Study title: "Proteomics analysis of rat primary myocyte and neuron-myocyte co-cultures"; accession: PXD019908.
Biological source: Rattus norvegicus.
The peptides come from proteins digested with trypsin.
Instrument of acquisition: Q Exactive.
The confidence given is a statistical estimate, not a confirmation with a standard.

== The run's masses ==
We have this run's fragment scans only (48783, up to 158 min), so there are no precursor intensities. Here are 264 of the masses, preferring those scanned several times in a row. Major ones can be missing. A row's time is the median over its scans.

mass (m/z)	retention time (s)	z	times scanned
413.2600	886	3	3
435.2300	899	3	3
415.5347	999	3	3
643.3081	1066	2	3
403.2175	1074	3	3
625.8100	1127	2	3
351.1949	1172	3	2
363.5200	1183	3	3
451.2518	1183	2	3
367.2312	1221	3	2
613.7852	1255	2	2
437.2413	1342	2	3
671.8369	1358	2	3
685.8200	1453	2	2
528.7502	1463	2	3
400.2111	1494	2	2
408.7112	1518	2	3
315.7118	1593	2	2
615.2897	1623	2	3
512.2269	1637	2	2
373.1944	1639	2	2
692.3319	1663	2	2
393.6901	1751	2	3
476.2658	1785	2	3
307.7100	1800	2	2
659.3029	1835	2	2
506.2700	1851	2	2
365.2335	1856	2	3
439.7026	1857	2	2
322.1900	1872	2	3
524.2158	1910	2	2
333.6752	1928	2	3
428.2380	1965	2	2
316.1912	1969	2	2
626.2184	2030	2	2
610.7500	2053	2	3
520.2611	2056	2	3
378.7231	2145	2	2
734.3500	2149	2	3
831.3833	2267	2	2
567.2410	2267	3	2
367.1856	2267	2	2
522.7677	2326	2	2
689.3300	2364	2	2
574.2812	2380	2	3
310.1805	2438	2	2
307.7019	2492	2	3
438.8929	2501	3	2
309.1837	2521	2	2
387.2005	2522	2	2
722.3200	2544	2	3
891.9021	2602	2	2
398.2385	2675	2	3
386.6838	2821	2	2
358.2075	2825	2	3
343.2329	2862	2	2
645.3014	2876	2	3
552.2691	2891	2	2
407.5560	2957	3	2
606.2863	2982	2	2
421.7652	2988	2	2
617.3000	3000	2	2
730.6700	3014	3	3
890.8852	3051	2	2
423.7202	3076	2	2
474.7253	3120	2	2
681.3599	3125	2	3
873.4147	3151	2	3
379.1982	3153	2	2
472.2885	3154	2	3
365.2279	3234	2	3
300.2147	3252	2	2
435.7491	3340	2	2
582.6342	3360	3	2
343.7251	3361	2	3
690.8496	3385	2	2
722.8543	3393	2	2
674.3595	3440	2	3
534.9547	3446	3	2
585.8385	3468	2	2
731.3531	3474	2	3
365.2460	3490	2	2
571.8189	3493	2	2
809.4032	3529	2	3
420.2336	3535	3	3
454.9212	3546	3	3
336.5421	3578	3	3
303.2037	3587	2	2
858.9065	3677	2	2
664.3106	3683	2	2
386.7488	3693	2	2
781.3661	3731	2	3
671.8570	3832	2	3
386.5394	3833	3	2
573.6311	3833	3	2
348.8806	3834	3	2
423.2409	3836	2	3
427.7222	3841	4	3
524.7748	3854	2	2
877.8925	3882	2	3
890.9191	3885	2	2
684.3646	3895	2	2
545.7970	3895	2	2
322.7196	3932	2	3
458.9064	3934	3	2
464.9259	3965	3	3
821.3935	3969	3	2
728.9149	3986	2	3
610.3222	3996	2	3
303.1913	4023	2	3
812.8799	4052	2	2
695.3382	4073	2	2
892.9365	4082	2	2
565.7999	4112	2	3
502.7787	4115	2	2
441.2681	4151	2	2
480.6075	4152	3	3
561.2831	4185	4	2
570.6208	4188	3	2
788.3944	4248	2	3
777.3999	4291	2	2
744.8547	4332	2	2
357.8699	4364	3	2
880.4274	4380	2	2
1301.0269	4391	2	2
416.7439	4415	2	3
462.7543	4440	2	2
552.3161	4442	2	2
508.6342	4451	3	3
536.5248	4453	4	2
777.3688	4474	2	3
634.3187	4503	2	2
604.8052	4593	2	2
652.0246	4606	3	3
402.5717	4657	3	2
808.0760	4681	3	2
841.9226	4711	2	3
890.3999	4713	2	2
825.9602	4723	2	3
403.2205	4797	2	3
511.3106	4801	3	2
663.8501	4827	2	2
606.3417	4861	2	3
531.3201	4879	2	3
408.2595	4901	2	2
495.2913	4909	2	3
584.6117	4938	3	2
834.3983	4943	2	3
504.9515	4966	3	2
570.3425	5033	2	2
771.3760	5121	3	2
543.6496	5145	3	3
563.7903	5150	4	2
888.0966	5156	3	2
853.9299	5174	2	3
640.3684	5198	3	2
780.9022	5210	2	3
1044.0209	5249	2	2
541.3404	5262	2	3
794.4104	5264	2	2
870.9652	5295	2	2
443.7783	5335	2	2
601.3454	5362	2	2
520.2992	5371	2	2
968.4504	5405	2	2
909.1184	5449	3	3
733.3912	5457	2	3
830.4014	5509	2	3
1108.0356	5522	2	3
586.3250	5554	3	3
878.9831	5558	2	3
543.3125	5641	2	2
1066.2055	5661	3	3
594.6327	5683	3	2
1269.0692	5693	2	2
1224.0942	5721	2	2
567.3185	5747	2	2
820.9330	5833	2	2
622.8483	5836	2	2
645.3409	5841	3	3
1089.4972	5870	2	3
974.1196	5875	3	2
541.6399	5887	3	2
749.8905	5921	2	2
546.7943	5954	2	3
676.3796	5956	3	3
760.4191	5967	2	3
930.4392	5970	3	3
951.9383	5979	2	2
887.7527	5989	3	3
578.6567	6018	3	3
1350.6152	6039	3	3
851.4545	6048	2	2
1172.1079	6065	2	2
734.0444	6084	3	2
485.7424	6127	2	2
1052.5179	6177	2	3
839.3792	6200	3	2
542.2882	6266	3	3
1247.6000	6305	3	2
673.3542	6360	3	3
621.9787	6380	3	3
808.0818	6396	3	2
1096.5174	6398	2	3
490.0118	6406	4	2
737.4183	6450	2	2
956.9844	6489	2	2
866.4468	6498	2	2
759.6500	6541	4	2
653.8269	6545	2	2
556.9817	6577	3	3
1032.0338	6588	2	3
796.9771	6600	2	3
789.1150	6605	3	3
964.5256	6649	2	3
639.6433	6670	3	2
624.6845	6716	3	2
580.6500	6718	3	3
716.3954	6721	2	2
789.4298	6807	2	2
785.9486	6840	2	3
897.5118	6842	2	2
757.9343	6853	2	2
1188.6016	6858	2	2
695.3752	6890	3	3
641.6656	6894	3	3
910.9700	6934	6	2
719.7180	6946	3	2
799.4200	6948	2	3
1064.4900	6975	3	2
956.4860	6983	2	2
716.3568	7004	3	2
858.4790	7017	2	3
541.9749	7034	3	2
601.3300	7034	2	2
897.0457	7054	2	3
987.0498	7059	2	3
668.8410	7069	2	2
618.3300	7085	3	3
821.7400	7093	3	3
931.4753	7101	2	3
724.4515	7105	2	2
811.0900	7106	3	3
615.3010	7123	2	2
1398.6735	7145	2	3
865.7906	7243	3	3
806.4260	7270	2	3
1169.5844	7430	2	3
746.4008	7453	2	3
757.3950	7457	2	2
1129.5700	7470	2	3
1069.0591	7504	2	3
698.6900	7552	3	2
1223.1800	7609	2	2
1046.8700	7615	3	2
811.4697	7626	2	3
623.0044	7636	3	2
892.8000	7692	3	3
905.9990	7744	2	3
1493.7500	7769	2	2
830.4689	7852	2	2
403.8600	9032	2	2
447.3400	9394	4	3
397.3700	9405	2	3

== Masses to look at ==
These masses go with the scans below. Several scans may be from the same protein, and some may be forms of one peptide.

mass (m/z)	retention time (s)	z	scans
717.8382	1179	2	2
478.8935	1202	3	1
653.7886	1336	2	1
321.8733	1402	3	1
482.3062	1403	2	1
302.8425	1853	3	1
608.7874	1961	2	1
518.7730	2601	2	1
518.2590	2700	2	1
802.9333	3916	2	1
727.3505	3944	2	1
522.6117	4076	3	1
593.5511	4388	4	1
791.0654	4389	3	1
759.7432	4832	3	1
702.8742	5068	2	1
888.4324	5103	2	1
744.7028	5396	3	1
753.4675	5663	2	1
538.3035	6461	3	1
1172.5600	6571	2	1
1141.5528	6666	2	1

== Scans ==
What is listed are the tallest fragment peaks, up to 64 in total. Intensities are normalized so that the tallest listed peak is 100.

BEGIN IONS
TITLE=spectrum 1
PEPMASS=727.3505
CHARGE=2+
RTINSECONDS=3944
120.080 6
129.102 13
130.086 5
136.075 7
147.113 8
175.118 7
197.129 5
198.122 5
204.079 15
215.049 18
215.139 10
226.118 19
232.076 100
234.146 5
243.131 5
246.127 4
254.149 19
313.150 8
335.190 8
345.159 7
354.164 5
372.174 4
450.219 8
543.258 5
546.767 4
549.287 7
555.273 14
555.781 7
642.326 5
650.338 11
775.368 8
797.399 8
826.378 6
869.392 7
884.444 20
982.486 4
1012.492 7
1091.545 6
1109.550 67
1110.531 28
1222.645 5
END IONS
Proposed peptide: AC(+57.02)IPQSFTVDTSK (prob. 99%)
Source protein: Filamin B (Flnb, A0A0G2JXT8)
What each peak is:
b2 232.076
y10 1109.550
y8 884.444
int. PQ 226.118
a2 204.079
y10++ 555.273
y1-H2O 129.102
y6 650.338
y4 450.219
y3 335.190
y1 147.113
int. PQS 313.150
y7 797.399
y5 549.287
y9 1012.492
b3 345.159
F immonium 120.080
y10-H2O 1091.545
y11 1222.645
y1-NH3 130.086
y2 234.146
int. PQ-CO 198.122
y10-NH3++ 546.767

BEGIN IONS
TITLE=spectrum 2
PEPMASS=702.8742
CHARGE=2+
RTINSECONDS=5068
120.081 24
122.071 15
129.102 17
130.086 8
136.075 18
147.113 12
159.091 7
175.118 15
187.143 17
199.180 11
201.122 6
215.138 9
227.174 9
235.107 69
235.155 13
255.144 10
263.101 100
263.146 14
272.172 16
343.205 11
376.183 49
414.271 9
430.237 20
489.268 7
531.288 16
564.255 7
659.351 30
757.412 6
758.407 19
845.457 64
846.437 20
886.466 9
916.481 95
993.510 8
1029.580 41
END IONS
Proposed peptide: DFLLASVQTSAPR (prob. 99%)
Source protein: Synaptopodin-2 (Synpo2, D4A702)
What each peak is:
b2 263.101
y9 916.481
a2 235.107
y8 845.457
b3 376.183
y10 1029.580
y6 659.351
F immonium 120.081
y4 430.237
y7 758.407
y2 272.172
y5 531.288
y1 175.118
y3 343.205
int. LL-CO 199.180
y2-NH3 255.144
int. LL 227.174
b4 489.268

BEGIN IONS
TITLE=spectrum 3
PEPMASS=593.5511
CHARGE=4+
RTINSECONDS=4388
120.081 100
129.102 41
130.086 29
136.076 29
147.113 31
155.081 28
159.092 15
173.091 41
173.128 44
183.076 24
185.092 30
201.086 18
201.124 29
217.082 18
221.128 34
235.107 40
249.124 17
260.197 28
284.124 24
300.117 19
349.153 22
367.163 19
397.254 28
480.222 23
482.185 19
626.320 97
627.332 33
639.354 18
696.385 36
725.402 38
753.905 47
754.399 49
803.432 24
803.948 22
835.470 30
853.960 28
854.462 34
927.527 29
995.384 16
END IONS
Proposed peptide: EATTDFTVDARPLTQVGGDHIK (prob. 90%)
Source protein: Filamin B (Flnb, A0A0G2JXT8)
What each peak is:
F immonium 120.081
y6 626.320
y14++ 753.905
int. TV-CO 173.128
a2 173.091
y1-H2O 129.102
y7 725.402
y13++ 696.385
y16++ M+1 854.462
int. FT-CO 221.128
y1 147.113
y1-NH3 130.086
int. TV 201.124
y2 260.197
y16++ 853.960
y3 397.254
b3-H2O 284.124
y15++ 803.432
b2-H2O 183.076
b2 201.086
int. TD 217.082
int. FT 249.124

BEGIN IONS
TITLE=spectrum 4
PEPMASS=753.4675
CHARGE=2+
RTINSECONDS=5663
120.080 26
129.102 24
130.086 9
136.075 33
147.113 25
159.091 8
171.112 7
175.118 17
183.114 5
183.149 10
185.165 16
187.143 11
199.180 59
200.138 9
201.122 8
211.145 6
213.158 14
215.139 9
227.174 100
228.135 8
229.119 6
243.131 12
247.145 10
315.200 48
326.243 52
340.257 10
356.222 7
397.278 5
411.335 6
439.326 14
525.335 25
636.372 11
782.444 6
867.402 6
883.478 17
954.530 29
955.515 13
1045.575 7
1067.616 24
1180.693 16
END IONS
Proposed peptide: LLVILATEQPLPAK (prob. 99%)
Source protein: Nucleotide exchange factor SIL1 (Sil1, Q6P6S4)
What each peak is:
b2 227.174
a2 199.180
b3 326.243
y3 315.200
y9 954.530
y5 525.335
y1 147.113
y10 1067.616
y1-H2O 129.102
y8 883.478
int. LV-CO 185.165
y11 1180.693
int. LV 213.158
b4 439.326
y6-NH3 636.372
int. PL-CO 183.149
y1-NH3 130.086
y2-H2O 200.138
y2-NH3 201.122
int. PL 211.145
a4 411.335
y7 782.444
int. VILA 397.278

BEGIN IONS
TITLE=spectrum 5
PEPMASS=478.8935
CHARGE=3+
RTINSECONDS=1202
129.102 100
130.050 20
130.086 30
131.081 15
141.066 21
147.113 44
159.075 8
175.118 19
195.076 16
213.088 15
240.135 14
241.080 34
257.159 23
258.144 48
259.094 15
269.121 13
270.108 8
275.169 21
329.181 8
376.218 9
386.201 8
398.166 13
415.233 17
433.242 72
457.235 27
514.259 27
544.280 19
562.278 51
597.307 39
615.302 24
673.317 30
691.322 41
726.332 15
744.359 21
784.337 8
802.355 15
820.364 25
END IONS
Proposed peptide: KAEGAGTEEEGTQK (prob. 99%)
Source protein: Brain acid soluble protein 1 (Basp1, Q05175)
What each peak is:
y1-H2O 129.102
y4 433.242
y5 562.278
y2-NH3 258.144
y1 147.113
y6 691.322
b7-H2O 597.307
y1-NH3 130.086
y6-H2O 673.317
b6 514.259
b5 457.235
y7 820.364
b7 615.302
y2-H2O 257.159
b8 744.359
int. GT-H2O 141.066
y2 275.169
y5-H2O 544.280
y4-H2O 415.233
y7-H2O 802.355
int. GT-CO 131.081
b8-H2O 726.332
y3 376.218
b3 329.181
int. GT 159.075
b4 386.201

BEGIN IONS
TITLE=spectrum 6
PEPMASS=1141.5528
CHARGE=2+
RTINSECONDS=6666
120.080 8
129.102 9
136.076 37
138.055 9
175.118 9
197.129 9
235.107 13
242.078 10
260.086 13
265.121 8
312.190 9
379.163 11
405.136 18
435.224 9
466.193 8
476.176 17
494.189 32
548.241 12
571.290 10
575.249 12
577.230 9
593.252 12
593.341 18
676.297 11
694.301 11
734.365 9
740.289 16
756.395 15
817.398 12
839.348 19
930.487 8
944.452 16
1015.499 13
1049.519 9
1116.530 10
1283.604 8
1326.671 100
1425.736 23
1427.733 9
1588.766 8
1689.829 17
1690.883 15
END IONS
Proposed peptide: DGSYAVTYVPLTAGMYTLTMK (prob. 99%)
Source protein: Filamin B (Flnb, A0A0G2JXT8)
What each peak is:
y12 1326.671
Y immonium 136.076
b5 494.189
y13 1425.736
b8-H2O 839.348
y5 593.341
b4-H2O 405.136
b5-H2O 476.176
y15 1689.829
y8 944.452
y6 756.395
b3 260.086
y9 1015.499
int. YA 235.107
b6-H2O 575.249
b6 593.252
b7 694.301
b7-H2O 676.297
int. PLTAGM 571.290
b3-H2O 242.078
y10 1116.530
int. YAVT 435.224
int. PLT 312.190
int. VP 197.129
y1-H2O 129.102
y17++ 930.487
a5 466.193

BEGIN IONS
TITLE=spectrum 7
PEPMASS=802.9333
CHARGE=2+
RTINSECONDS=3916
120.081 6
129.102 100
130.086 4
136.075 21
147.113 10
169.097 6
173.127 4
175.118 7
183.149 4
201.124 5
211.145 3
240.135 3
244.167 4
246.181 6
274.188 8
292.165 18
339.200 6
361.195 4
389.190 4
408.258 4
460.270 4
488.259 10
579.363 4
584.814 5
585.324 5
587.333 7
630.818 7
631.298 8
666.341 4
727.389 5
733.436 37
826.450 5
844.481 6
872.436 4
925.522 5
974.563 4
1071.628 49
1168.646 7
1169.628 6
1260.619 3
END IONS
Proposed peptide: C(+39.99)VYKPLQPGPHVVK (prob. 70%)
Source protein: Filamin B (Flnb, A0A0G2JXT8), if the peptide is right
What each peak is:
y1-H2O 129.102
y10 1071.628
y7 733.436
Y immonium 136.075
y1 147.113
int. PGPHV 488.259
b5 631.298
b11++ 630.818
int. PGPHVV 587.333
y2 246.181
y8-NH3 844.481
y1-NH3 130.086
b7 872.436
y5 579.363
int. PGPH 389.190
y9 974.563
b11 1260.619

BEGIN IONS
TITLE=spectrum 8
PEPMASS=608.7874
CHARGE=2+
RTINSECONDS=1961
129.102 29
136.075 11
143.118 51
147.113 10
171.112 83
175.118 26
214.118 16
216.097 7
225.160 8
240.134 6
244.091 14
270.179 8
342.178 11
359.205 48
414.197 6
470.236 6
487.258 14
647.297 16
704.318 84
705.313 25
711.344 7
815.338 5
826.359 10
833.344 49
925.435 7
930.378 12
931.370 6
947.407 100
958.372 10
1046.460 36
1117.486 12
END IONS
Proposed peptide: VAVNEGC(+57.02)QPSR (prob. 99%)
Source protein: Filamin B (Flnb, A0A0G2JXT8)
What each peak is:
y8 947.407
y6 704.318
b2 171.112
a2 143.118
y7 833.344
y3 359.205
y9 1046.460
y1 175.118
int. VN 214.118
y5 647.297
int. NE 244.091
y4 487.258
y10 1117.486
y8-NH3 930.378
y3-NH3 342.178
b3 270.179
int. NE-CO 216.097
int. AVNE 414.197
y4-NH3 470.236
y7-H2O 815.338

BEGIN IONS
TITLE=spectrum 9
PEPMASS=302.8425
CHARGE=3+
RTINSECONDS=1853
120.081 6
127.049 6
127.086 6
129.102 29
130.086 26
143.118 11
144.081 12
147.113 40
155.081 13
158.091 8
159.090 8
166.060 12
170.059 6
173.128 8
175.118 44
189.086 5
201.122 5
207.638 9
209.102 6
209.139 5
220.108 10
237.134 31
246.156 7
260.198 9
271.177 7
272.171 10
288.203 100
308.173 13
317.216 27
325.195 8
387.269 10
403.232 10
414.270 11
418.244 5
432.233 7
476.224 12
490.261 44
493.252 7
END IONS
Proposed peptide: VHAQGPGLK (prob. 99%)
Source protein: Filamin B (Flnb, A0A0G2JXT8)
What each peak is:
y1 147.113
b2 237.134
y1-H2O 129.102
y3 317.216
y1-NH3 130.086
b3 308.173
b5-NH3 476.224
y4 414.270
y4++ 207.638
y2 260.198
b5 493.252
a2 209.139

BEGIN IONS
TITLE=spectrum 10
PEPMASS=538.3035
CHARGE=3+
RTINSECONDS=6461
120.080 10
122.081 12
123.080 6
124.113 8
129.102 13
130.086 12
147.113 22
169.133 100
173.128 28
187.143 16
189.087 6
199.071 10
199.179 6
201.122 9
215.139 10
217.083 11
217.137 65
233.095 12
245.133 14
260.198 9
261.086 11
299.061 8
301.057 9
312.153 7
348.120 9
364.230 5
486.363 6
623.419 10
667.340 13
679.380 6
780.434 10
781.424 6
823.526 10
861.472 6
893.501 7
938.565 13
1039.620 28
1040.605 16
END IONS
Proposed peptide: LMESITDSLHLLIK (prob. 99%)
Source protein: Synaptopodin-2 (Synpo2, D4A702)
What each peak is:
a2 217.137
y9 1039.620
y1 147.113
y3++ 187.143
b2 245.133
y1-H2O 129.102
y8 938.565
y1-NH3 130.086
y7 823.526
y5 623.419
y2 260.198
int. MES 348.120
y4 486.363
int. LHL 364.230

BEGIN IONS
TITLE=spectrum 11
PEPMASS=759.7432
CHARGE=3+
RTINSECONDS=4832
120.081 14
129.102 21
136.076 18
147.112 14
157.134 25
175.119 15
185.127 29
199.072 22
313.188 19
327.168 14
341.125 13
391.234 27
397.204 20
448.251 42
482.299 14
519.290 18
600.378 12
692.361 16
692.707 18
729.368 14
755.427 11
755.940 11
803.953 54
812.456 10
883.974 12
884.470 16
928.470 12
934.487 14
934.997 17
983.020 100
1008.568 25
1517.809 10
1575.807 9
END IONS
Proposed peptide: IAQPTC(+57.02)PPARPASALNLAGPFK (prob. 90%)
Source protein: Synaptopodin-2 (Synpo2, D4A702)
What each peak is:
y19++ 983.020
y16++ 803.953
y4 448.251
b2 185.127
y3 391.234
a2 157.134
y1-H2O 129.102
b3 313.188
y5 519.290
b19-H2O++ 934.997
y17++ M+1 884.470
y1 147.112
F immonium 120.081
y18++ 934.487
y17++ 883.974
y15++ 755.427

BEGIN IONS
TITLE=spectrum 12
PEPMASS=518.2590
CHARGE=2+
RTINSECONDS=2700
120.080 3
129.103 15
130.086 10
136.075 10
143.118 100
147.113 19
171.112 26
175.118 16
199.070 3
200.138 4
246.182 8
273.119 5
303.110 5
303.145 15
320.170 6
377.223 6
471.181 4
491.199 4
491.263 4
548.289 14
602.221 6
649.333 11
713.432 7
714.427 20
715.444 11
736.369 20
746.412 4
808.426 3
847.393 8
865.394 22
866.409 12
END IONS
Proposed peptide: GIESTGNMVK (prob. 99%)
Source protein: Filamin B (Flnb, A0A0G2JXT8)
What each peak is:
a2 143.118
b2 171.112
y8 865.394
y7 736.369
y1 147.113
y1-H2O 129.103
y5 548.289
y6 649.333
y1-NH3 130.086
y8-H2O 847.393
y2 246.182
y3 377.223
int. GNM 303.110
int. TGN 273.119
y4 491.263

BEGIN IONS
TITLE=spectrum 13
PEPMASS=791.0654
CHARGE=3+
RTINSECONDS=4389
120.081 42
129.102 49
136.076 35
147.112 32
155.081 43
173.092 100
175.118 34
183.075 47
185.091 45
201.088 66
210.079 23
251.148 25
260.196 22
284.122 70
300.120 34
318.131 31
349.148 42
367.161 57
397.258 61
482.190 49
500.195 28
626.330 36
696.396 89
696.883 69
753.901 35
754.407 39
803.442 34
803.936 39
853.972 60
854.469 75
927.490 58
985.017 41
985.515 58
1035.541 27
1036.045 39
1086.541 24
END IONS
Same neutral mass as scan 3, at another charge and at about the same time. Recurring here: that scan's y1, y2, y3, y6, y13++, y14++, y15++ and y16++.
Proposed peptide: EATTDFTVDARPLTQVGGDHIK (prob. 99%)
Source protein: Filamin B (Flnb, A0A0G2JXT8)
What each peak is:
a2 173.092
y13++ 696.396
y16++ M+1 854.469
b3-H2O 284.122
b2 201.088
y3 397.258
y16++ 853.972
y17++ 927.490
y18++ M+1 985.515
y1-H2O 129.102
b2-H2O 183.075
F immonium 120.081
y18++ 985.017
y14++ M+1 754.407
y19++ M+1 1036.045
y6 626.330
y14++ 753.901
int. TTD-H2O 300.120
y15++ 803.442
y1 147.112
int. TTD 318.131
b5-H2O 500.195
y19++ 1035.541
y2 260.196

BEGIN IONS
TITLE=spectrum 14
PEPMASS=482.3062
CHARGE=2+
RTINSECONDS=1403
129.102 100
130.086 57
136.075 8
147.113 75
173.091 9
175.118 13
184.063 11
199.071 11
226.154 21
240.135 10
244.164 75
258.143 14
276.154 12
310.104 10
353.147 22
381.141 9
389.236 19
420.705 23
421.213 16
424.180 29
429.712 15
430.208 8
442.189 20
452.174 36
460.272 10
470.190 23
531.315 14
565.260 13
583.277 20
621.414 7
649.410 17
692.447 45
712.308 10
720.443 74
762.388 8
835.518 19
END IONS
Proposed peptide: KPRPVAAPK (prob. 99%)
Source protein: Protein SET (Set, Q63945)
What each peak is:
y1-H2O 129.102
y1 147.113
y2 244.164
b7 720.443
y1-NH3 130.086
b2 226.154
y8 835.518
b6 649.410
int. AAP 240.135
a6 621.414

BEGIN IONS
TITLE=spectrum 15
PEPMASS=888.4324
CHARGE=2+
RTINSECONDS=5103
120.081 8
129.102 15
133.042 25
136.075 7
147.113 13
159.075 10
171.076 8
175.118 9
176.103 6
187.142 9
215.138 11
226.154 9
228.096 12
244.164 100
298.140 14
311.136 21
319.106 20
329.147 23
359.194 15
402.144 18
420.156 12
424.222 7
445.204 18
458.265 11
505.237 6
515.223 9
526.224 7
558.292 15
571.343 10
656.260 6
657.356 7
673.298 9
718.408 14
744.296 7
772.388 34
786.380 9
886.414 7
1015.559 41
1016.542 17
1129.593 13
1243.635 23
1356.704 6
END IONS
Proposed peptide: TGC(+57.02)TINNPAEFIVDPK (prob. 99%)
Source protein: Filamin B (Flnb, A0A0G2JXT8)
What each peak is:
y2 244.164
y9 1015.559
C(cam) immonium 133.042
y11 1243.635
b3 319.106
b4-H2O 402.144
y1-H2O 129.102
int. PAEFI 558.292
y3 359.194
y6 718.408
int. PAE 298.140
y10 1129.593
y1 147.113
b4 420.156
y4 458.265
int. TI 215.138
b2 159.075
y5 571.343
b5-H2O 515.223
int. TI-CO 187.142
y2-H2O 226.154
F immonium 120.081
b7-NH3 744.296
int. PAEFIV 657.356
y12 1356.704

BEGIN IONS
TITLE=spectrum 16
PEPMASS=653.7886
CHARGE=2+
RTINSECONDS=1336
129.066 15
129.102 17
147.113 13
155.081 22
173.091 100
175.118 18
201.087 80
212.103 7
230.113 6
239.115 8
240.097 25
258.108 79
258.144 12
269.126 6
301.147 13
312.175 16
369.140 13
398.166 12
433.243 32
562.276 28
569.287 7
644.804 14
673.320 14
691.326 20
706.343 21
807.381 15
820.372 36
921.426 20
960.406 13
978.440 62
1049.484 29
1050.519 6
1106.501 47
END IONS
Against scan 5, this peptide measures about 128.10 Da lighter. Recurring here: that scan's y1, y4, y5, y6 and y7. Moved by the same mass: scan 5's b3 to 201.087 (b2 here), b4 to 258.108 (b3 here).
Proposed peptide: AEGAGTEEEGTQK (prob. 99%)
Source protein: Brain acid soluble protein 1 (Basp1, Q05175)
What each peak is:
a2 173.091
b2 201.087
b3 258.108
y9 978.440
y11 1106.501
y7 820.372
y4 433.243
y10 1049.484
y5 562.276
b3-H2O 240.097
y8 921.426
y6 691.326
y1-H2O 129.102
int. GA 129.066
y6-H2O 673.320
y1 147.113
y2-NH3 258.144
a3 230.113

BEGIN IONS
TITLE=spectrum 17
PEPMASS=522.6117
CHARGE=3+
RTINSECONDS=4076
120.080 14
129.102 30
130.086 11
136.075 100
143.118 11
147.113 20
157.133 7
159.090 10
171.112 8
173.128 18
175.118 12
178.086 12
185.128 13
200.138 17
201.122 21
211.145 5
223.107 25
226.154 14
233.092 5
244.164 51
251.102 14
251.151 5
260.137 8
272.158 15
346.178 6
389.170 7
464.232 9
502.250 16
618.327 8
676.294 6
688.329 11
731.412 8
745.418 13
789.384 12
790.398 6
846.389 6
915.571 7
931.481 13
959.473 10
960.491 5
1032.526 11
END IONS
Proposed peptide: YSIAVTWGGHHIPK (prob. 90%)
Source protein: Filamin B (Flnb, A0A0G2JXT8)
What each peak is:
Y immonium 136.075
y2 244.164
y1-H2O 129.102
a2 223.107
int. SI 201.122
y1 147.113
int. SI-CO 173.128
int. SIA 272.158
b2 251.102
y2-H2O 226.154
y8 931.481
y7 745.418
int. IA 185.128
y9 1032.526
int. AV-CO 143.118
y1-NH3 130.086
W immonium 159.090
int. AV 171.112
int. IA-CO 157.133
b3-H2O 346.178
b2-H2O 233.092
int. IP 211.145
int. HI 251.151

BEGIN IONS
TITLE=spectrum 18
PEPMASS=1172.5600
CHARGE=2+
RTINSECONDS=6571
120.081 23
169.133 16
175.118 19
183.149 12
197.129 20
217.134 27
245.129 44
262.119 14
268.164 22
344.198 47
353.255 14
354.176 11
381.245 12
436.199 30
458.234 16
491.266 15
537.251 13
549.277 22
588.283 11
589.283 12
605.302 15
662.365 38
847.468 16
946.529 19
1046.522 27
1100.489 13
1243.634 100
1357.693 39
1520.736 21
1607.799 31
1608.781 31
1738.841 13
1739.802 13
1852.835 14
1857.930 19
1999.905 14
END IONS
Proposed peptide: unidentified

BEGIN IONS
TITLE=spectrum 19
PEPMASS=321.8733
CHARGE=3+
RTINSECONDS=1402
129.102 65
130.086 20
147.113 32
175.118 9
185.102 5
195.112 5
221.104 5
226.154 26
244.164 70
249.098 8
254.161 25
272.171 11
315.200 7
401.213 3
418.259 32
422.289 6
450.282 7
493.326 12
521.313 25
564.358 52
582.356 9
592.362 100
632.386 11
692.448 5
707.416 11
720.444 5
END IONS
Same neutral mass as scan 14, at another charge and at about the same time. The peaks in common include that scan's b2, b7, y1 and y2.
Proposed peptide: KPRPVAAPK (prob. 99%)
Source protein: Protein SET (Set, Q63945)
What each peak is:
y2 244.164
y1-H2O 129.102
y8++ 418.259
y1 147.113
b2 226.154
int. PRPVA 521.313
y1-NH3 130.086
b6-NH3 632.386
y6 582.356
y3 315.200
int. PRPV 450.282
b7 720.444
a7 692.448

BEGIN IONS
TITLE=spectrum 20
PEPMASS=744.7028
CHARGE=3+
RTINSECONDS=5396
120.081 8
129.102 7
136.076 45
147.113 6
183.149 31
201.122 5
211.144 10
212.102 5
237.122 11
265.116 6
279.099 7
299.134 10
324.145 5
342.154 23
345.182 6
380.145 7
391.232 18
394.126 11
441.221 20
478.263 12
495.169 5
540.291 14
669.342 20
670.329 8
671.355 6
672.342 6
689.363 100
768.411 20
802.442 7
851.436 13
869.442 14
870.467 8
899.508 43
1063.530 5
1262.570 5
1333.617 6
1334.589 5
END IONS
Proposed peptide: GFHVVEVTYDDAPIPNSPFK (prob. 99%)
Source protein: Filamin B (Flnb, A0A0G2JXT8)
What each peak is:
y6 689.363
Y immonium 136.076
y8 899.508
int. PI-CO 183.149
b3 342.154
b6 669.342
b7 768.411
b4 441.221
y3 391.232
b5 540.291
b8 869.442
b8-H2O 851.436
y4 478.263
int. YDD 394.126
int. TY-CO 237.122
int. PNS 299.134
int. PI 211.144
F immonium 120.081
y7 802.442
y1-H2O 129.102
int. YD 279.099
int. TYD 380.145
y6-H2O 671.355
int. TY 265.116
y6++ 345.182
b12 1333.617
y6-NH3 672.342
y1 147.113
b3-H2O 324.145
b11 1262.570
int. TYDD 495.169
int. PN 212.102
int. VT 201.122

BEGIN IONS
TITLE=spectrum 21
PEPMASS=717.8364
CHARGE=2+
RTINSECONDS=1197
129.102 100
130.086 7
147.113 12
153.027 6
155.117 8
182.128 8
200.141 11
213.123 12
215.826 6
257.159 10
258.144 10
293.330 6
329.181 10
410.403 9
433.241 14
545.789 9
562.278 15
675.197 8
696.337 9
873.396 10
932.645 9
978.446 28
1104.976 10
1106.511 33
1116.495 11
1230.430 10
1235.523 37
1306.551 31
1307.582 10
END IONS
The same neutral mass as scan 5, at another charge and at about the same time. Recurring here: scan 5's b3, y1, y4 and y5.
Proposed peptide: KAEGAGTEEEGTQK (prob. 99%)
Source protein: Brain acid soluble protein 1 (Basp1, Q05175)
What each peak is:
y1-H2O 129.102
y12 1235.523
y11 1106.511
y13 1306.551
y9 978.446
y5 562.278
y4 433.241
y1 147.113
b2 200.141
y2-H2O 257.159
y2-NH3 258.144
b9 873.396
b3 329.181
b2-H2O 182.128
y1-NH3 130.086

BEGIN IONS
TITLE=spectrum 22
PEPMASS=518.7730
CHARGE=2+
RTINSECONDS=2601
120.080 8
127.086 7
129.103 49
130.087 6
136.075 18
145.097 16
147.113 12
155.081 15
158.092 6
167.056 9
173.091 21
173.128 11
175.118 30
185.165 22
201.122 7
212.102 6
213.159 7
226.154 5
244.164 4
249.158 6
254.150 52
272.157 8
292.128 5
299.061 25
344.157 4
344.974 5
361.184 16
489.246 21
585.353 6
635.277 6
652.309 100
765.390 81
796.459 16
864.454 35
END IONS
Proposed peptide: ATVLYQGQ(+0.98)R (prob. 95%)
Source protein: Beta-2-glycoprotein 1 (Apoh, P26644)
What each peak is:
y5 652.309
y6 765.390
b3-H2O 254.150
y7 864.454
y1 175.118
int. VL-CO 185.165
y4 489.246
b2 173.091
Y immonium 136.075
y3 361.184
a2 145.097
b2-H2O 155.081
int. TV-CO 173.128
b3 272.157
int. TV 201.122
int. VL 213.159
y1-NH3 158.092
y5-NH3 635.277
int. YQ 292.128
a3 244.164
y3-NH3 344.157

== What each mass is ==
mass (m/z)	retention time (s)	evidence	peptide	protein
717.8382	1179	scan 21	KAEGAGTEEEGTQK	Basp1
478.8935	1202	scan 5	KAEGAGTEEEGTQK	Basp1
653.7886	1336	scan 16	AEGAGTEEEGTQK	Basp1
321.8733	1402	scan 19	KPRPVAAPK	Set
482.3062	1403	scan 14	KPRPVAAPK	Set
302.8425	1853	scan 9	VHAQGPGLK	Flnb
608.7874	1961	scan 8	VAVNEGC(+57.02)QPSR	Flnb
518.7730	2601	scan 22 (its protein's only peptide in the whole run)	ATVLYQGQ(+0.98)R	Apoh (rests on one peptide)
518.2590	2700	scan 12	GIESTGNMVK	Flnb
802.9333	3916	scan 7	C(+39.99)VYKPLQPGPHVVK (uncertain)	Flnb, if the peptide is right
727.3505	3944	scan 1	AC(+57.02)IPQSFTVDTSK	Flnb
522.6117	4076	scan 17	YSIAVTWGGHHIPK	Flnb
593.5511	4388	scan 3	EATTDFTVDARPLTQVGGDHIK	Flnb
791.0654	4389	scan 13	EATTDFTVDARPLTQVGGDHIK	Flnb
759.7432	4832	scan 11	IAQPTC(+57.02)PPARPASALNLAGPFK	Synpo2
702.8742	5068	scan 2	DFLLASVQTSAPR	Synpo2
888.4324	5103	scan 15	TGC(+57.02)TINNPAEFIVDPK	Flnb
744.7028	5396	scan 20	GFHVVEVTYDDAPIPNSPFK	Flnb
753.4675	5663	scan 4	LLVILATEQPLPAK	Sil1
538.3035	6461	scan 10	LMESITDSLHLLIK	Synpo2
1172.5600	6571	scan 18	unassigned	-
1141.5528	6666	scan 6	DGSYAVTYVPLTAGMYTLTMK	Flnb

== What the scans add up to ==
- Scans 1, 3, 6, 8, 9, 12, 13, 15, 17 and 20: 9 peptides of Filamin B (Flnb, A0A0G2JXT8). These scans cover residues 263-272, 523-536, 658-673, 1187-1207, 1246-1267, 1300-1339 and 1437-1449 of its 2602 residues. Scan 7 may belong here too.
- Scans 2, 10 and 11: 3 peptides of Synaptopodin-2 (Synpo2, D4A702). These scans cover residues 72-85, 130-142 and 806-827 of its 1262 residues.
- Scans 5, 16 and 21: 2 peptides of Brain acid soluble protein 1 (Basp1, Q05175). These scans cover residues 25-38 of its 220 residues.